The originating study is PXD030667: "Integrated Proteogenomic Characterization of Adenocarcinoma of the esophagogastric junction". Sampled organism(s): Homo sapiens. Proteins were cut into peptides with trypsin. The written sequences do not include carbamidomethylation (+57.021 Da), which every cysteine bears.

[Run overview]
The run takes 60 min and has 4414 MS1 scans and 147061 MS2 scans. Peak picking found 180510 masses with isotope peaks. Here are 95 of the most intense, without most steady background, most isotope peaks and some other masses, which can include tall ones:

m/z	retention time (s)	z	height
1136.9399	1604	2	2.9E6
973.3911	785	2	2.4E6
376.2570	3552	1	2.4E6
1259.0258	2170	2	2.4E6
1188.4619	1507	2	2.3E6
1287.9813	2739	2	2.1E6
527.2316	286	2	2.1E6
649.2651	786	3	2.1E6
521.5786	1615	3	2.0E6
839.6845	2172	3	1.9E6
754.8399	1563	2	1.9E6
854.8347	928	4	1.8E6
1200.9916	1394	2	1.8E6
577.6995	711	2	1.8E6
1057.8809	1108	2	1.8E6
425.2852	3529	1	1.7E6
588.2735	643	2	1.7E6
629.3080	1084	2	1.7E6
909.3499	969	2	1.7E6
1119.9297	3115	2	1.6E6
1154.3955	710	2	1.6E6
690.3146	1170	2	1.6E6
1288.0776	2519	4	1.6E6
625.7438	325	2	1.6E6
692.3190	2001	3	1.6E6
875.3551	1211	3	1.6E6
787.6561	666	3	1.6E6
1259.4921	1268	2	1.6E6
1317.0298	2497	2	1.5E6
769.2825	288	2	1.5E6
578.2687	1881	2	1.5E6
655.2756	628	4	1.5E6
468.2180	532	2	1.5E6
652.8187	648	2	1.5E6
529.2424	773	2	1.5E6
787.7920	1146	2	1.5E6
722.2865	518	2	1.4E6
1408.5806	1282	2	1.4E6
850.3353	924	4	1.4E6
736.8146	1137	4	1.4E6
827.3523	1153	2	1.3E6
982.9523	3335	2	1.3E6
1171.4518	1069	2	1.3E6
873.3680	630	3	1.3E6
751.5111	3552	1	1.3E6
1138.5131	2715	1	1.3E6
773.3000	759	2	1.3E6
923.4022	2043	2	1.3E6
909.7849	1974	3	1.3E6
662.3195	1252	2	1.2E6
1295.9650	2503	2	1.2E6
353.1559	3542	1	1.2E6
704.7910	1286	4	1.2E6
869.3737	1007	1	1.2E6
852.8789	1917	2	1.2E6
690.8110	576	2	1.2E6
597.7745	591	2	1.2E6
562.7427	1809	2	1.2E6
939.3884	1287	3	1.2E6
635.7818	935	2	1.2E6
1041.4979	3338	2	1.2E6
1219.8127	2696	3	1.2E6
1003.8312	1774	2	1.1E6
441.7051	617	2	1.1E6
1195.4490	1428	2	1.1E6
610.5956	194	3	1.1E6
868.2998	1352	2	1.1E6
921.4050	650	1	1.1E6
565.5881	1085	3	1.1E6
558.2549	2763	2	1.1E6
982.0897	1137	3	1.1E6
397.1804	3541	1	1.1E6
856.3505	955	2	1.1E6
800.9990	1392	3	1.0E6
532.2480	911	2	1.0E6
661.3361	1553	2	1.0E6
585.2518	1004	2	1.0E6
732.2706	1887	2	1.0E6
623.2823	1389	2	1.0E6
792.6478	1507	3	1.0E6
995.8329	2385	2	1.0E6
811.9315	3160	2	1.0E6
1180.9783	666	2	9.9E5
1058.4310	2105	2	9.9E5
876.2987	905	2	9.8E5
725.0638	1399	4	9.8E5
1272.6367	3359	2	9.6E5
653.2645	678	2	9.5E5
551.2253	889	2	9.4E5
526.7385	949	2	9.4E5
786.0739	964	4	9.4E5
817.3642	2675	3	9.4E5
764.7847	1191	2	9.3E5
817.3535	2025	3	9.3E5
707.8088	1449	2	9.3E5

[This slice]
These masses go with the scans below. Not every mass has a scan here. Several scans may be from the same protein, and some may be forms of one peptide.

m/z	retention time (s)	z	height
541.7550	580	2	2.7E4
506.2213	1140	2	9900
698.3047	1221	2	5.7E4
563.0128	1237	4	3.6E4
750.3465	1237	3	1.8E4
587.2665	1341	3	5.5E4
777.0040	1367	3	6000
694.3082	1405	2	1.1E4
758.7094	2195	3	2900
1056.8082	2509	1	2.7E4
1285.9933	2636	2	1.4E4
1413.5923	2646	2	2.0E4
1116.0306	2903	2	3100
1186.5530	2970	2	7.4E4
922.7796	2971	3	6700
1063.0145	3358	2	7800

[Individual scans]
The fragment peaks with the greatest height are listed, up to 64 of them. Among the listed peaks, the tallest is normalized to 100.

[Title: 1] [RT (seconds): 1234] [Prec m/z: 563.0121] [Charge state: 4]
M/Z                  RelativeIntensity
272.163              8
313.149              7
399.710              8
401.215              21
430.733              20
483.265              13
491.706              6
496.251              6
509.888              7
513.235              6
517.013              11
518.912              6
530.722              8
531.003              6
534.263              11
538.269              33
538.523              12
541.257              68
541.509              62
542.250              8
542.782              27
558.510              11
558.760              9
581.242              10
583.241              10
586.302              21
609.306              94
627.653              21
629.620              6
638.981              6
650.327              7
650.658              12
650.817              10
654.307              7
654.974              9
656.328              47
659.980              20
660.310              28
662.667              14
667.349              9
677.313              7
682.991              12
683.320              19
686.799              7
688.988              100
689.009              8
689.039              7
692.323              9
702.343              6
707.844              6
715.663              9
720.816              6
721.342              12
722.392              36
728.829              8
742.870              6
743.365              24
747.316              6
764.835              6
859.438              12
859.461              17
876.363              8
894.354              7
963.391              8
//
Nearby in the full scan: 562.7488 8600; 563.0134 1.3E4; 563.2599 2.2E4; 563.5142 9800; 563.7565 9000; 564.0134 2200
Fragment annotation: 313.149 int(SPQ), 401.215 y3, 509.888 b14+++, 530.722 b10-H2O++, 534.263 b11-H3PO4++, 538.269 y4, 538.523 precursor-H3PO4++++, 542.782 y9++, 558.510 precursor-H2O++++, 558.760 precursor-NH3++++, 583.241 b11++, 586.302 y10++, 609.306 y5, 650.817 y11++, 667.349 b7-H3PO4, 686.799 b13-H2O++, 692.323 b19+++, 722.392 y6, 742.870 y13++, 747.316 b7-H2O, 859.461 y7
Plausible peptides:
1. S(ph)PSGLRSPSESPQHIAHPER (confidence 65%)
2. SPSGLRS(ph)PSESPQHIAHPER (confidence 15%)
3. SPS(ph)GLRSPSESPQHIAHPER (confidence 15%)
Source protein: Zinc finger FYVE domain-containing protein 26 (ZFYVE26, Q68DK2)

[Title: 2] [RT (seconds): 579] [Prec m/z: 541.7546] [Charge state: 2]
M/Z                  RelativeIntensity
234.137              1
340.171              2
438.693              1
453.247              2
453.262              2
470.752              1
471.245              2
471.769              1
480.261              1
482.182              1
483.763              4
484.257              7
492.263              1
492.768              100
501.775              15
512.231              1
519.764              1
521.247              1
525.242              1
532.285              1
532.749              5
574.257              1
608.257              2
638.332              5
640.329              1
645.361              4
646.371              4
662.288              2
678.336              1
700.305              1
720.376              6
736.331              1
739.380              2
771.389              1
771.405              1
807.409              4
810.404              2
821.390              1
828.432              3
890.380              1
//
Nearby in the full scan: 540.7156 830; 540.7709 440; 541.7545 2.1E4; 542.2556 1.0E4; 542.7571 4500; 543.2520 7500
Fragment annotation: 340.171 b4-H3PO4, 453.262 b5-H3PO4, 492.768 precursor-H3PO4++, 532.285 y5, 532.749 precursor-H2O++, 608.257 b6, 638.332 b7-H3PO4, 645.361 y6, 739.380 b8-H3PO4, 771.405 y8-H3PO4, 828.432 y9-H3PO4, 890.380 b9-H2O
Plausible peptides:
1. RGGS(ph)LGQTAR (confidence 99%)
Source protein: Leukotriene B4 receptor 1 (LTB4R, Q15722)

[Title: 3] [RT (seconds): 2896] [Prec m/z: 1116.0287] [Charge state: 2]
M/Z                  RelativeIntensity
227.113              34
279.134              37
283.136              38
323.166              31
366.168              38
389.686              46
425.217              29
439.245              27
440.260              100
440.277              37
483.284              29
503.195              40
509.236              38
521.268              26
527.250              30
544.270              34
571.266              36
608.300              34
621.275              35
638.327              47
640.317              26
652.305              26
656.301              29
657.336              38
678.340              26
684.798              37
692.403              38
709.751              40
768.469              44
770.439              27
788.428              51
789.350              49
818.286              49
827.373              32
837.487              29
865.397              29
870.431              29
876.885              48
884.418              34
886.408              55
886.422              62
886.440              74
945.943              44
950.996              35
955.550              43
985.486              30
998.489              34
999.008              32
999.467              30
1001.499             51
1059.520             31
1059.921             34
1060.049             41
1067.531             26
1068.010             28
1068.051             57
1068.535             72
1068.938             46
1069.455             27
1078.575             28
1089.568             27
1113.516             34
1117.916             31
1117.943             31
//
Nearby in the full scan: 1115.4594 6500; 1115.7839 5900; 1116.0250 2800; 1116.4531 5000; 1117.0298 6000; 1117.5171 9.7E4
Fragment annotation: 440.260 y4, 621.275 y5, 640.317 b6-H2O, 788.428 y8-H3PO4, 886.422 y8, 985.486 y9
Plausible peptides:
1. SFPPTQPSQEFVPPAT(ph)PPAR (confidence 60%)
Source protein: Zinc finger FYVE domain-containing protein 26 (ZFYVE26, Q68DK2), if the peptide is right

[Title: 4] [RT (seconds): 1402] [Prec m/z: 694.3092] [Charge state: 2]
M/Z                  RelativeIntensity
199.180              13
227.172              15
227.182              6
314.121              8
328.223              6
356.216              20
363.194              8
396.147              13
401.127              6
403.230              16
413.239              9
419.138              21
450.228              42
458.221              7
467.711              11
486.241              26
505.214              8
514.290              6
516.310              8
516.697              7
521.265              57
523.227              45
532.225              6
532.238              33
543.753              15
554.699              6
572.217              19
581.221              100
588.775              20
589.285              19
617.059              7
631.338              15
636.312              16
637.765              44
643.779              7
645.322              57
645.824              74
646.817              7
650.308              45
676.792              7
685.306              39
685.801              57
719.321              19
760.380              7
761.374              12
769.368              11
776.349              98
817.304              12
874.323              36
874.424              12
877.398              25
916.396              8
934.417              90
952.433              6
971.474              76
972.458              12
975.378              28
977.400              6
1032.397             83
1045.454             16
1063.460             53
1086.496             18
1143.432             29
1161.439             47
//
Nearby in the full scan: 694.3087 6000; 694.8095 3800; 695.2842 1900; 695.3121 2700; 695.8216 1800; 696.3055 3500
Fragment annotation: 199.180 a2, 227.172 b2, 328.223 a3, 356.216 b3, 363.194 y3, 413.239 b4, 450.228 y4, 467.711 y10-H3PO4++, 514.290 b5, 516.697 y10++, 521.265 y5, 532.238 y11-H3PO4++, 572.217 y11-H2O++, 581.221 y11++, 588.775 y12-H3PO4++, 637.765 y12++, 645.322 precursor-H3PO4++, 645.824 precursor-H3PO4++ iso1, 650.308 y6, 685.306 precursor-H2O++, 685.801 precursor-NH3++, 719.321 y7-H3PO4, 769.368 b8-H3PO4, 776.349 y8-H3PO4, 817.304 y7, 874.323 y8, 877.398 y9-H3PO4, 934.417 y10-H3PO4, 975.378 y9, 1032.397 y10, 1063.460 y11-H3PO4, 1143.432 y11-H2O, 1161.439 y11
Plausible peptides:
1. LLEGTGS(ph)EASSTR (confidence 99%)
Source protein: Leukotriene B4 receptor 1 (LTB4R, Q15722)
Likely interfering peptide: SSEDPNEDIVER, 2+, precursor 695.31. Ions: 403.230 y3, 419.138 b4, 516.310 y4, 631.338 y5, 760.380 y6, 874.424 y7, 971.474 y8, 1086.496 y9

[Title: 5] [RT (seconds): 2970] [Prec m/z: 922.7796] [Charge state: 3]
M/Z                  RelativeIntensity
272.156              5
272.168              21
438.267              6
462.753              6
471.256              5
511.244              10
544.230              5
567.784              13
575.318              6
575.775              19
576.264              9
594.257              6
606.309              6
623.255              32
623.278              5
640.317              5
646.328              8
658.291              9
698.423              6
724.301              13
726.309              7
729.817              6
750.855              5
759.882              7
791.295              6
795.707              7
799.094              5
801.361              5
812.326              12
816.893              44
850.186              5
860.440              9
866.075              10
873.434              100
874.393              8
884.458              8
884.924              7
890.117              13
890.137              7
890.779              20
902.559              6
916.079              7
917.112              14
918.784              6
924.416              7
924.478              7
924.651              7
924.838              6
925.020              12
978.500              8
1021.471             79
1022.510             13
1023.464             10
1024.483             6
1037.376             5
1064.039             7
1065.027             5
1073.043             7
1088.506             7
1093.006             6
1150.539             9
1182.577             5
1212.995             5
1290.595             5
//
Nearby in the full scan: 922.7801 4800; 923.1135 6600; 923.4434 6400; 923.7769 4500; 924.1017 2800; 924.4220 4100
Fragment annotation: 272.156 b3, 272.168 y2, 438.267 b5-H2O, 511.244 y9++, 567.784 y10++, 623.255 y5, 724.301 y6, 750.855 b14-NH3++, 816.893 b15++, 866.075 y23+++, 873.434 b16++, 890.117 precursor-H3PO4+++, 917.112 precursor-NH3+++, 924.416 y8, 978.500 b18++, 1021.471 y9, 1064.039 b20-NH3++
Plausible peptides:
1. LGTLAQLHASHCLDDLPLSTPSS(ph)PR (confidence 80%)
2. LGTLAQLHASHCLDDLPLSTPS(ph)SPR (confidence 5%)
Source protein: Zinc finger FYVE domain-containing protein 26 (ZFYVE26, Q68DK2)

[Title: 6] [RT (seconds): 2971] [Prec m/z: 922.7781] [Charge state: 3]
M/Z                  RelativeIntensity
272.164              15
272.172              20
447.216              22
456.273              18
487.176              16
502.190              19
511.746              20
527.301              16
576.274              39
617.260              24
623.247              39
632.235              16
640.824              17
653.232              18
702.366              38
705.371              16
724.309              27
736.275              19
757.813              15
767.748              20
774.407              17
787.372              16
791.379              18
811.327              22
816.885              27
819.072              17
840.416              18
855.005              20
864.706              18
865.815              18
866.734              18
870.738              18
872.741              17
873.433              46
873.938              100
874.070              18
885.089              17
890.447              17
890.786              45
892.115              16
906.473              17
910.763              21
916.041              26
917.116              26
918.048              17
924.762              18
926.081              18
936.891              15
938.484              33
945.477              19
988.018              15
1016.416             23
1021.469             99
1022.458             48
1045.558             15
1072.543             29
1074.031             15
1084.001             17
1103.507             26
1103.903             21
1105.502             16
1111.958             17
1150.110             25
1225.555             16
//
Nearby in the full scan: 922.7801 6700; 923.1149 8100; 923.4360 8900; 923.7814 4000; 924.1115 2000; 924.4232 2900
Fragment annotation: 272.164 b3, 272.172 y2, 456.273 b5, 623.247 y5, 724.309 y6, 811.327 y7, 816.885 b15++, 873.433 b16++, 885.089 y24+++, 917.116 precursor-NH3+++, 1021.469 y9, 1072.543 b20++
Plausible peptides:
1. LGTLAQLHASHCLDDLPLSTPSS(ph)PR (confidence 85%)
Source protein: Zinc finger FYVE domain-containing protein 26 (ZFYVE26, Q68DK2)

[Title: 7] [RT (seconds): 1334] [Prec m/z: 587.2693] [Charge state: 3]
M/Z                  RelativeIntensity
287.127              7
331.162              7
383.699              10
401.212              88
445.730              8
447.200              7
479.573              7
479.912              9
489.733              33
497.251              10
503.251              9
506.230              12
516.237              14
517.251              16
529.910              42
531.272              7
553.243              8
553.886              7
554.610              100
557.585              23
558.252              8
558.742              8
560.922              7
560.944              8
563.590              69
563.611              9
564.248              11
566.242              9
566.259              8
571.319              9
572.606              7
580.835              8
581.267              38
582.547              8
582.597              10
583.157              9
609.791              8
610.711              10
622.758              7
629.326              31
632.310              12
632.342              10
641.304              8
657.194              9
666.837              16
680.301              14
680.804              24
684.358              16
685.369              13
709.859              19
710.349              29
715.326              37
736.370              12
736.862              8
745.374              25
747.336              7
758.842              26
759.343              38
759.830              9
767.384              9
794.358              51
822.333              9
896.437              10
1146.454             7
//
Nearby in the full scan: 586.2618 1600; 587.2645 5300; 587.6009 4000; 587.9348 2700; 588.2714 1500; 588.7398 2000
Fragment annotation: 331.162 b4, 383.699 y6++, 401.212 y3, 489.733 y8++, 506.230 y13+++, 516.237 y4, 517.251 b11-H3PO4++, 529.910 y14+++, 554.610 precursor-H3PO4+++, 563.590 y15+++, 566.242 b11++, 581.267 precursor-H2O+++, 622.758 y10++, 629.326 y5, 680.301 b13++, 680.804 b13++ iso1, 684.358 b8-H3PO4, 709.859 y13-H3PO4++, 715.326 y12++, 745.374 y14-H3PO4++, 758.842 y13++, 759.343 y13++ iso1, 794.358 y14++, 896.437 b10-H3PO4
Plausible peptides:
1. ATASGKVS(ph)PDHLDPER (confidence 99%)
Source protein: Zinc finger FYVE domain-containing protein 26 (ZFYVE26, Q68DK2)

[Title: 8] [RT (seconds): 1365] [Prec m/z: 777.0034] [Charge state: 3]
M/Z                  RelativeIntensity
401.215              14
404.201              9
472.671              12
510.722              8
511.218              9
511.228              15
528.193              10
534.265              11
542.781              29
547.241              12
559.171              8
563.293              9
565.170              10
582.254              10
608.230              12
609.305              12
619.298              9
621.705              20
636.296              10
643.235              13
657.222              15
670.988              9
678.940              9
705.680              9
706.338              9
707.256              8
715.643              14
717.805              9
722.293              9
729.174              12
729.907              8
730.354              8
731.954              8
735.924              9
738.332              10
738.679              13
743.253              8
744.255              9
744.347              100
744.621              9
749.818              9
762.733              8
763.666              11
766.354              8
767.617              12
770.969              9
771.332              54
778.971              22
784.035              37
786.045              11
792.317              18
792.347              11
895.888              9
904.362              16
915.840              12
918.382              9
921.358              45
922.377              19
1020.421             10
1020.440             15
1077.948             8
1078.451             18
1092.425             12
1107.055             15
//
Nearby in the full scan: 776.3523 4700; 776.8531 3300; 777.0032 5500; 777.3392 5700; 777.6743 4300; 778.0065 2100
Fragment annotation: 401.215 y3, 534.265 y9-NH3++, 542.781 y9++, 609.305 y5, 744.347 precursor-H3PO4+++, 771.332 precursor-NH3+++, 895.888 y15-NH3++, 1077.948 b19++, 1078.451 b10
Plausible peptides:
1. S(ph)PSGLRSPSES(ph)PQHIAHPER (confidence 60%)
2. SPSGLRS(ph)PSES(ph)PQHIAHPER (confidence 10%)
3. SPS(ph)GLRSPSES(ph)PQHIAHPER (confidence 5%)
Source protein: Zinc finger FYVE domain-containing protein 26 (ZFYVE26, Q68DK2), if the peptide is right

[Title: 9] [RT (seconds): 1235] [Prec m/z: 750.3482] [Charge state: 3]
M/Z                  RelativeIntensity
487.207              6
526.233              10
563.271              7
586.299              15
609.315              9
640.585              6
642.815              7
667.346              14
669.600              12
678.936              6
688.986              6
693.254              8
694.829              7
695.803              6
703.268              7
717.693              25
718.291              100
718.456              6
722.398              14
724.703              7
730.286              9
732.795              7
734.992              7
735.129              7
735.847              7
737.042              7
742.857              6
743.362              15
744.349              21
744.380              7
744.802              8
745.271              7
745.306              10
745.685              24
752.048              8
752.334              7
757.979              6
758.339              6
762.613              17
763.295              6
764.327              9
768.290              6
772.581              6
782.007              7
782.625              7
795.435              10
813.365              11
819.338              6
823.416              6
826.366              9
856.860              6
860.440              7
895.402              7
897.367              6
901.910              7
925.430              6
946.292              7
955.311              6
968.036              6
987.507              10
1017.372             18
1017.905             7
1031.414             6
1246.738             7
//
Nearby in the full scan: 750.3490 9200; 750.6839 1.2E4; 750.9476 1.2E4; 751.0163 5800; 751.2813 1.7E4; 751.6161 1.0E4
Fragment annotation: 586.299 y10++, 609.315 y5, 667.346 b7-H3PO4, 688.986 y18+++, 695.803 b13++, 717.693 precursor-H3PO4+++, 722.398 y6, 742.857 y13++, 744.349 precursor-H2O+++, 764.327 b14++, 826.366 y14++, 895.402 y15-H2O++, 987.507 y8
Plausible peptides:
1. SPSGLRS(ph)PSESPQHIAHPER (confidence 60%)
2. S(ph)PSGLRSPSESPQHIAHPER (confidence 20%)
Source protein: Zinc finger FYVE domain-containing protein 26 (ZFYVE26, Q68DK2)

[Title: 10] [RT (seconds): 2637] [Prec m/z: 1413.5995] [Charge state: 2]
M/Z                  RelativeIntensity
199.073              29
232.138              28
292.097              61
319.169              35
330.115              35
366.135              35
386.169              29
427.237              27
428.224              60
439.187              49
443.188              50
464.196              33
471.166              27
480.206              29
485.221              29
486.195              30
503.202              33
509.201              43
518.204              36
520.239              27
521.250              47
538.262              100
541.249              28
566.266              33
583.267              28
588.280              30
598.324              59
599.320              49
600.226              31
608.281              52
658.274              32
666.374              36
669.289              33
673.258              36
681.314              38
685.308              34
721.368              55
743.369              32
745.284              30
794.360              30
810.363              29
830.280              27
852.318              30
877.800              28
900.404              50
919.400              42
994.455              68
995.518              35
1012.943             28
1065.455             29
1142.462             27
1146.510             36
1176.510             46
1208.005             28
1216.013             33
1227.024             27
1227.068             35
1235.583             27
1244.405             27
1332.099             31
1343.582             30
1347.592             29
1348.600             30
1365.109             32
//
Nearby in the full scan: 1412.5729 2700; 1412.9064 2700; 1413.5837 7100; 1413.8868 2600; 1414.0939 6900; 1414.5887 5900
Fragment annotation: 232.138 y2, 319.169 y3, 386.169 int(SNPS), 443.188 b5, 521.250 y5, 538.262 b6-H2O, 608.281 y6, 685.308 b7, 721.368 y7, 994.455 y10, 1176.510 b12, 1227.024 y24-H2O++, 1235.583 y25-H3PO4++
Plausible peptides:
1. GSNPSLESTSSELSTSTS(ph)EGSLSAMSGR (confidence 35%)
2. GSNPSLESTSSELSTS(ph)TSEGSLSAMSGR (confidence 25%)
3. GSNPSLESTSSELS(ph)TSTSEGSLSAMSGR (confidence 10%)
4. GSNPSLESTSSELST(ph)STSEGSLSAMSGR (confidence 5%)
Source protein: Zinc finger FYVE domain-containing protein 26 (ZFYVE26, Q68DK2), if the peptide is right

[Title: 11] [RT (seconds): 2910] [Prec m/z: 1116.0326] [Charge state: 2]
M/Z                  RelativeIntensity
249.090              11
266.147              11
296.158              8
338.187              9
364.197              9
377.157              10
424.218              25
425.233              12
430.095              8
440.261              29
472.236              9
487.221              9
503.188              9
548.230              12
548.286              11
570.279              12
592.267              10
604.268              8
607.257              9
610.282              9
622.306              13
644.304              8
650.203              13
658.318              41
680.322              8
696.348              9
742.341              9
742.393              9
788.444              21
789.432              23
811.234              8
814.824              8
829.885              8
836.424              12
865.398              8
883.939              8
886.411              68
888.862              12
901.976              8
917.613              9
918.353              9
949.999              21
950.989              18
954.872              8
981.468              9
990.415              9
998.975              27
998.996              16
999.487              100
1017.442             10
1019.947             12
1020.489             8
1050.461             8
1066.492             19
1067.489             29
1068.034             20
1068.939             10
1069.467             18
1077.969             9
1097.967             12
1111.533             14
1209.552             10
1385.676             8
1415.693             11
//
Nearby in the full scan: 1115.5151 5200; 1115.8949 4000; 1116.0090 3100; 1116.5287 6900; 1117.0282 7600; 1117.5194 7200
Fragment annotation: 424.218 int(PPTQ), 440.261 y4, 622.306 y11-H2O++, 658.318 b6, 788.444 y8-H3PO4, 886.411 y8, 949.999 y18-H3PO4++, 998.975 y18++
Plausible peptides:
1. SFPPTQPSQEFVPPAT(ph)PPAR (confidence 60%)
Source protein: Zinc finger FYVE domain-containing protein 26 (ZFYVE26, Q68DK2), if the peptide is right

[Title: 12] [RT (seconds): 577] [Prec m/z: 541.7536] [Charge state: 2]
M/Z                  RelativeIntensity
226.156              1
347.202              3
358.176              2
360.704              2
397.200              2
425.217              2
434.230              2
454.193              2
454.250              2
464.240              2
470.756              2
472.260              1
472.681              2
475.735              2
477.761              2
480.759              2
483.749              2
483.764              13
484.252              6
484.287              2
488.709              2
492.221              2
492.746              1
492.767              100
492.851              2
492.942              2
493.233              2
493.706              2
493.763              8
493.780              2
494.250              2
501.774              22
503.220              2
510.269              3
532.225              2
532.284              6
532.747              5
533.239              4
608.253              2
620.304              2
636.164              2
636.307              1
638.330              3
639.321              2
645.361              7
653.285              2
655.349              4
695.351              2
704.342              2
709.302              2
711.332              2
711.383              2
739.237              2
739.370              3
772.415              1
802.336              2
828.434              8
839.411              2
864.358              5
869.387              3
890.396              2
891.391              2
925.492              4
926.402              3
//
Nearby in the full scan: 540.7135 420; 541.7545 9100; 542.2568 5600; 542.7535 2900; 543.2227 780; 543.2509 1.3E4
The same precursor as scan 2 and at about the same time. The peaks in common include scan 2's b6, y5 and y6.
Fragment annotation: 347.202 y3, 492.767 precursor-H3PO4++, 510.269 b6-H3PO4, 532.284 y5, 532.747 precursor-H2O++, 533.239 precursor-NH3++, 608.253 b6, 638.330 b7-H3PO4, 645.361 y6, 828.434 y9-H3PO4, 869.387 y8, 890.396 b9-H2O, 926.402 y9
Plausible peptides:
1. RGGS(ph)LGQTAR (confidence 99%)
Source protein: Leukotriene B4 receptor 1 (LTB4R, Q15722)

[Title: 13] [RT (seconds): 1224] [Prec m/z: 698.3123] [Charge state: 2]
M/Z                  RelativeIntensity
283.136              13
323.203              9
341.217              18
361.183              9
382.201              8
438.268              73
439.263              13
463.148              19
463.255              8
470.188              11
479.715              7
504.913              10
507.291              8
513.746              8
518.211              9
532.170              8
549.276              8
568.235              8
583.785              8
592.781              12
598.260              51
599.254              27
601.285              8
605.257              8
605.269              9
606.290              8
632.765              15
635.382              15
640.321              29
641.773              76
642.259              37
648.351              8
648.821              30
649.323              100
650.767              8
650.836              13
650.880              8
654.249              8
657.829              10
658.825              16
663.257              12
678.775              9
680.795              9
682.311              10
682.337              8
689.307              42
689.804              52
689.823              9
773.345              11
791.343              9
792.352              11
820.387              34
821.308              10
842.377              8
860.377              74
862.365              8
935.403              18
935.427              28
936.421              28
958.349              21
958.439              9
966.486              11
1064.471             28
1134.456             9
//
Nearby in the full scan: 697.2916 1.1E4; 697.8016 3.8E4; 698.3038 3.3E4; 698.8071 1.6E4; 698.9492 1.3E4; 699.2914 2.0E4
Fragment annotation: 341.217 y3, 438.268 y4, 463.148 int(SMED), 507.291 y5-H3PO4, 549.276 y10-H3PO4++, 592.781 y11-H3PO4++, 598.260 y10++, 605.269 y5, 632.765 y11-H2O++, 635.382 y6-H3PO4, 641.773 y11++, 649.323 precursor-H3PO4++, 663.257 b6, 689.307 precursor-H2O++, 689.804 precursor-NH3++, 773.345 b7-H2O, 820.387 y7, 860.377 b8-H3PO4, 935.427 y8, 958.349 b8, 966.486 y9-H3PO4, 1064.471 y9, 1134.456 b10-H2O
Plausible peptides:
1. LSMEDSKS(ph)PPPK (confidence 98%)
Source protein: Regulation of nuclear pre-mRNA domain-containing protein 1B (RPRD1B, Q9NQG5)

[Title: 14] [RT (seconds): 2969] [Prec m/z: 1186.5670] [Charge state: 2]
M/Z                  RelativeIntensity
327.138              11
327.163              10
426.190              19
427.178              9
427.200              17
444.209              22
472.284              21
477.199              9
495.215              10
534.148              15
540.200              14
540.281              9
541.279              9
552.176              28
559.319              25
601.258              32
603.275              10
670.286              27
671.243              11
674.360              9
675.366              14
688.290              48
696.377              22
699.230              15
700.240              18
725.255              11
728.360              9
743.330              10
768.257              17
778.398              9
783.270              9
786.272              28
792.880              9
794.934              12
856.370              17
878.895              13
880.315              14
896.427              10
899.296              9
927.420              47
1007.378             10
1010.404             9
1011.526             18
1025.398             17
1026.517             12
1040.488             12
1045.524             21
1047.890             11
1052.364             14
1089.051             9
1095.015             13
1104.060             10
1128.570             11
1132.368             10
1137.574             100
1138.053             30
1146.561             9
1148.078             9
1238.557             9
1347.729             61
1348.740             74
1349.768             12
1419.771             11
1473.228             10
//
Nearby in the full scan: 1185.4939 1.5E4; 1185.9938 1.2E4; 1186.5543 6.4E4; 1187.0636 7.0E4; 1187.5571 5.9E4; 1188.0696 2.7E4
Fragment annotation: 327.163 int(SPAA), 472.284 y4, 552.176 b5, 559.319 y5, 601.258 b6-H3PO4, 671.243 a6, 674.360 y13++, 688.290 b7-H3PO4, 696.377 y6, 699.230 b6, 768.257 b7-H2O, 786.272 b7, 856.370 b9-H3PO4, 927.420 b10-H3PO4, 1007.378 b10-H2O, 1025.398 b10, 1045.524 y21-H2O++, 1137.574 precursor-H3PO4++, 1347.729 y13, 1348.740 y13 iso1
Plausible peptides:
1. S(ph)PSAEFSPAAPPGISSIHSPSLR (confidence 40%)
2. SPS(ph)AEFSPAAPPGISSIHSPSLR (confidence 35%)
3. SPSAEFS(ph)PAAPPGISSIHSPSLR (confidence 15%)
Source protein: Zinc finger FYVE domain-containing protein 26 (ZFYVE26, Q68DK2)

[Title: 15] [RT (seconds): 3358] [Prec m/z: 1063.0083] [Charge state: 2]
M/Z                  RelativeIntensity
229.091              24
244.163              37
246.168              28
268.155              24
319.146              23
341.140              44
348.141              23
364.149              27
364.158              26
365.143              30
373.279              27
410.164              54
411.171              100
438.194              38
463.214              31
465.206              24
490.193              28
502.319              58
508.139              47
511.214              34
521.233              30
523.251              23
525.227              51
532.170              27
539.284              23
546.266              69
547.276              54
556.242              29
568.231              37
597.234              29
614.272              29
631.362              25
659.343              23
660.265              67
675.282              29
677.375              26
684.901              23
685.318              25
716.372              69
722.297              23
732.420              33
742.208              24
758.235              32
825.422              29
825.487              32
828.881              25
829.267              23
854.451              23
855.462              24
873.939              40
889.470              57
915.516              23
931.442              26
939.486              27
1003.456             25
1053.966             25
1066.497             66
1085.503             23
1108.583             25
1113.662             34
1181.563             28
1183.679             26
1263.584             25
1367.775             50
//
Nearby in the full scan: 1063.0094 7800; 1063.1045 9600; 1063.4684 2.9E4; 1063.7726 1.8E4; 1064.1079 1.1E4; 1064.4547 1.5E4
Fragment annotation: 373.279 y3, 502.319 y4, 631.362 y5, 660.265 b6-H3PO4, 732.420 y6, 758.235 b6, 854.451 y16++, 889.470 y17-NH3++, 1183.679 y11, 1367.775 y13
Plausible peptides:
1. S(ph)YSPQDPSAGPLLTEELIK (confidence 75%)
2. SYS(ph)PQDPSAGPLLTEELIK (confidence 15%)
Source protein: Regulation of nuclear pre-mRNA domain-containing protein 1B (RPRD1B, Q9NQG5)

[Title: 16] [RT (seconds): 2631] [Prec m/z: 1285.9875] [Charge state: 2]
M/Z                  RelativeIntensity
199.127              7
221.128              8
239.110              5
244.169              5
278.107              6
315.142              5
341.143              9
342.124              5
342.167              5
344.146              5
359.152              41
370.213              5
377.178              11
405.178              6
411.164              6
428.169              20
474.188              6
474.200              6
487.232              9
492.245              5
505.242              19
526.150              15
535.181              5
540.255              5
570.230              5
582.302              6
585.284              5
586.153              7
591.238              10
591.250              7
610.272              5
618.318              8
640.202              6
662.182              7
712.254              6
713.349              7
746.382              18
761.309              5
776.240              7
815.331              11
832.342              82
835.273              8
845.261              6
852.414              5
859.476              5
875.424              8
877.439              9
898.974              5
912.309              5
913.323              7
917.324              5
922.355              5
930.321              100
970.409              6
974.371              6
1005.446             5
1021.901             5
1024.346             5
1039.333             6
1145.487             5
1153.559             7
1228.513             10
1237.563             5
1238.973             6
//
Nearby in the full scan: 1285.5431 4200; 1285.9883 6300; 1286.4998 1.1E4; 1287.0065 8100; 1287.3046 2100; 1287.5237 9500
Fragment annotation: 221.128 a2, 341.143 y3-H2O, 342.124 y3-NH3, 359.152 y3, 377.178 b3, 428.169 y4-H3PO4, 487.232 b4-H2O, 505.242 b4, 526.150 y4, 591.238 y5-H3PO4, 618.318 b5, 746.382 b6, 776.240 y6, 832.342 y8-H3PO4, 875.424 b7, 912.309 y8-H2O, 930.321 y8
Plausible peptides:
1. TFQQIQEEEDDDYPGSYS(ph)PQD (confidence 99%)
Source protein: Regulation of nuclear pre-mRNA domain-containing protein 1B (RPRD1B, Q9NQG5)

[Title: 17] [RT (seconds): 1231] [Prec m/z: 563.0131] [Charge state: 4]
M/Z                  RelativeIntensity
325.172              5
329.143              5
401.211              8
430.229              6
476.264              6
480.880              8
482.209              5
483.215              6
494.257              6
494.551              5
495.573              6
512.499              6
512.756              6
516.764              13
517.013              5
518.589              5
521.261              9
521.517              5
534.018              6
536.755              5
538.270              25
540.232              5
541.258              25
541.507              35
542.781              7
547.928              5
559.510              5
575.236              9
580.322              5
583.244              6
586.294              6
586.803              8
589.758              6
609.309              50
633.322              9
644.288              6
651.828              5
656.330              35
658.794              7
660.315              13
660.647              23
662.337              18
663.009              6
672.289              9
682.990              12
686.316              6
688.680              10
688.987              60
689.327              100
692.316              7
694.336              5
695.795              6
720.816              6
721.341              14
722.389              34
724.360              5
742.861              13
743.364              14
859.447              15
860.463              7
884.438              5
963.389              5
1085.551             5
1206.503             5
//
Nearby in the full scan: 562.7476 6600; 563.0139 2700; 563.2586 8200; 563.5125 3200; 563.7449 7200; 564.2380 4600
Fragment annotation: 401.211 y3, 430.229 y7++, 494.257 y8++, 495.573 y13+++, 521.261 y19++++, 521.517 y19++++ iso1, 538.270 y4, 542.781 y9++, 580.322 b6-H3PO4, 583.244 b11++, 586.294 y10++, 609.309 y5, 633.322 y17+++, 662.337 y18+++, 692.316 b19+++, 694.336 y12++, 695.795 b13++, 722.389 y6, 742.861 y13++, 743.364 y13++ iso1, 859.447 y7
Plausible peptides:
1. S(ph)PSGLRSPSESPQHIAHPER (confidence 45%)
2. SPSGLRS(ph)PSESPQHIAHPER (confidence 40%)
3. SPS(ph)GLRSPSESPQHIAHPER (confidence 15%)
Source protein: Zinc finger FYVE domain-containing protein 26 (ZFYVE26, Q68DK2)

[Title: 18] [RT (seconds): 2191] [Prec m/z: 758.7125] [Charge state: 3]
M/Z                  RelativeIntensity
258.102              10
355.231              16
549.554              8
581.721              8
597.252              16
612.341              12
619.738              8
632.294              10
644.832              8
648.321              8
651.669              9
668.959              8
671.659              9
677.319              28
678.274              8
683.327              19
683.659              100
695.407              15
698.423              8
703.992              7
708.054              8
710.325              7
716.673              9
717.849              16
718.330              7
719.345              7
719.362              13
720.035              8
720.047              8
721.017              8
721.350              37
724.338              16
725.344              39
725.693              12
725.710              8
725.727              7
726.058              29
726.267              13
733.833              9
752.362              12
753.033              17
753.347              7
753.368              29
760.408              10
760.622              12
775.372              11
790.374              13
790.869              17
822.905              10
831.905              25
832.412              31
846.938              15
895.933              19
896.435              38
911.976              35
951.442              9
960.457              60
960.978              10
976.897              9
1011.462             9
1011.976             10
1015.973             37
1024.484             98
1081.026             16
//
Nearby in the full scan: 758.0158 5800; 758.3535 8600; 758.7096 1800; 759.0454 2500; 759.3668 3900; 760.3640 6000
Fragment annotation: 355.231 b3, 683.327 y17+++, 695.407 y6, 717.849 y12++, 721.017 y18+++, 726.058 precursor-H3PO4+++, 753.033 precursor-NH3+++, 753.368 precursor-NH3+++ iso1, 775.372 y13++, 790.374 b13++, 790.869 b13++ iso1, 822.905 y14-H2O++, 831.905 y14++, 832.412 y14++ iso1, 846.938 y15-H3PO4++, 895.933 y15++, 896.435 y15++ iso1, 951.442 y16-H2O++, 960.457 y16++, 1015.973 y17-NH3++, 1024.484 y17++, 1081.026 y18++
Plausible peptides:
1. LLQEQLDEISSRS(ph)PPEKPK (confidence 60%)
2. LLQEQLDEISS(ph)RSPPEKPK (confidence 15%)
3. LLQEQLDEIS(ph)SRSPPEKPK (confidence 10%)
Source protein: Zinc finger FYVE domain-containing protein 26 (ZFYVE26, Q68DK2)

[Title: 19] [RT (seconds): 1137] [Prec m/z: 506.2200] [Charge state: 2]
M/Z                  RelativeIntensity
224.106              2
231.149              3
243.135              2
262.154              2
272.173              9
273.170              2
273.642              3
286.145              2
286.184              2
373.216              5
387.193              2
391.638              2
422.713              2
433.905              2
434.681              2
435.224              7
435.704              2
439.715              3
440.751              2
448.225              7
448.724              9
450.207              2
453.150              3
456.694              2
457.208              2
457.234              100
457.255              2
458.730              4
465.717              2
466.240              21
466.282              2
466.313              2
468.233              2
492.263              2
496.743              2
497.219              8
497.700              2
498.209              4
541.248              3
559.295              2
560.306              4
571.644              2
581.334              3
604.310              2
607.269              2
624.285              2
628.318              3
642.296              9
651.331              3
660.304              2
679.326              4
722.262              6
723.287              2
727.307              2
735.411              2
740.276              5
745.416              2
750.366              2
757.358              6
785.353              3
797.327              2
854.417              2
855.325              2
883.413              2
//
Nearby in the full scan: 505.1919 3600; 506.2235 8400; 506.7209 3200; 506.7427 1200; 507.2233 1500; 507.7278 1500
Fragment annotation: 272.173 y2, 286.145 b2, 373.216 y3, 453.150 b3, 457.234 precursor-H3PO4++, 497.219 precursor-H2O++, 497.700 precursor-NH3++, 541.248 b4-H3PO4, 559.295 y4, 628.318 y5-H3PO4, 642.296 b5-H3PO4, 722.262 b5-H2O, 740.276 b5, 757.358 y6-H3PO4, 855.325 y6
Plausible peptides:
1. RES(ph)WTPR (confidence 99%)
Source protein: Zinc finger FYVE domain-containing protein 26 (ZFYVE26, Q68DK2)

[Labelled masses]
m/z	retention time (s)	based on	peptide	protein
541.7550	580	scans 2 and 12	RGGS(ph)LGQTAR	LTB4R
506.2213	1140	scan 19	RES(ph)WTPR	ZFYVE26
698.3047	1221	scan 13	LSMEDSKS(ph)PPPK	RPRD1B
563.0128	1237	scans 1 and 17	S(ph)PSGLRSPSESPQHIAHPER (site uncertain)	ZFYVE26
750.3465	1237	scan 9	SPSGLRS(ph)PSESPQHIAHPER (site uncertain)	ZFYVE26
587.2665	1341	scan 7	ATASGKVS(ph)PDHLDPER	ZFYVE26
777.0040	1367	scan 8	S(ph)PSGLRSPSES(ph)PQHIAHPER (uncertain)	ZFYVE26, if the peptide is right
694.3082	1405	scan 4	LLEGTGS(ph)EASSTR	LTB4R
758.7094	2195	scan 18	LLQEQLDEISSRS(ph)PPEKPK (site uncertain)	ZFYVE26
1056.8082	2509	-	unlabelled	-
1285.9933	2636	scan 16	TFQQIQEEEDDDYPGSYS(ph)PQD	RPRD1B
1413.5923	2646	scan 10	GSNPSLESTSSELSTSTS(ph)EGSLSAMSGR (only a guess)	ZFYVE26, if the peptide is right
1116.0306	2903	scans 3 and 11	SFPPTQPSQEFVPPAT(ph)PPAR (uncertain)	ZFYVE26, if the peptide is right
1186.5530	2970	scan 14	S(ph)PSAEFSPAAPPGISSIHSPSLR (site uncertain)	ZFYVE26
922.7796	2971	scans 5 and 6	LGTLAQLHASHCLDDLPLSTPSS(ph)PR	ZFYVE26
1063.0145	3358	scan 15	S(ph)YSPQDPSAGPLLTEELIK (site uncertain)	RPRD1B

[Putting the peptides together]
- Scans 1, 5, 6, 7, 9, 14, 17, 18 and 19: 6 peptides of Zinc finger FYVE domain-containing protein 26 (ZFYVE26, Q68DK2). These scans cover residues 142-148, 290-305, 609-628, 691-709, 1253-1277 and 1762-1784 of its 2539 residues. Scans 3, 8, 10 and 11 may belong here too.
- Scans 2, 4 and 12: 2 peptides of Leukotriene B4 receptor 1 (LTB4R, Q15722). These scans cover residues 304-326 of its 352 residues.
- Scans 13, 15 and 16: 3 peptides of Regulation of nuclear pre-mRNA domain-containing protein 1B (RPRD1B, Q9NQG5). These scans cover residues 127-138 and 149-182 of its 326 residues.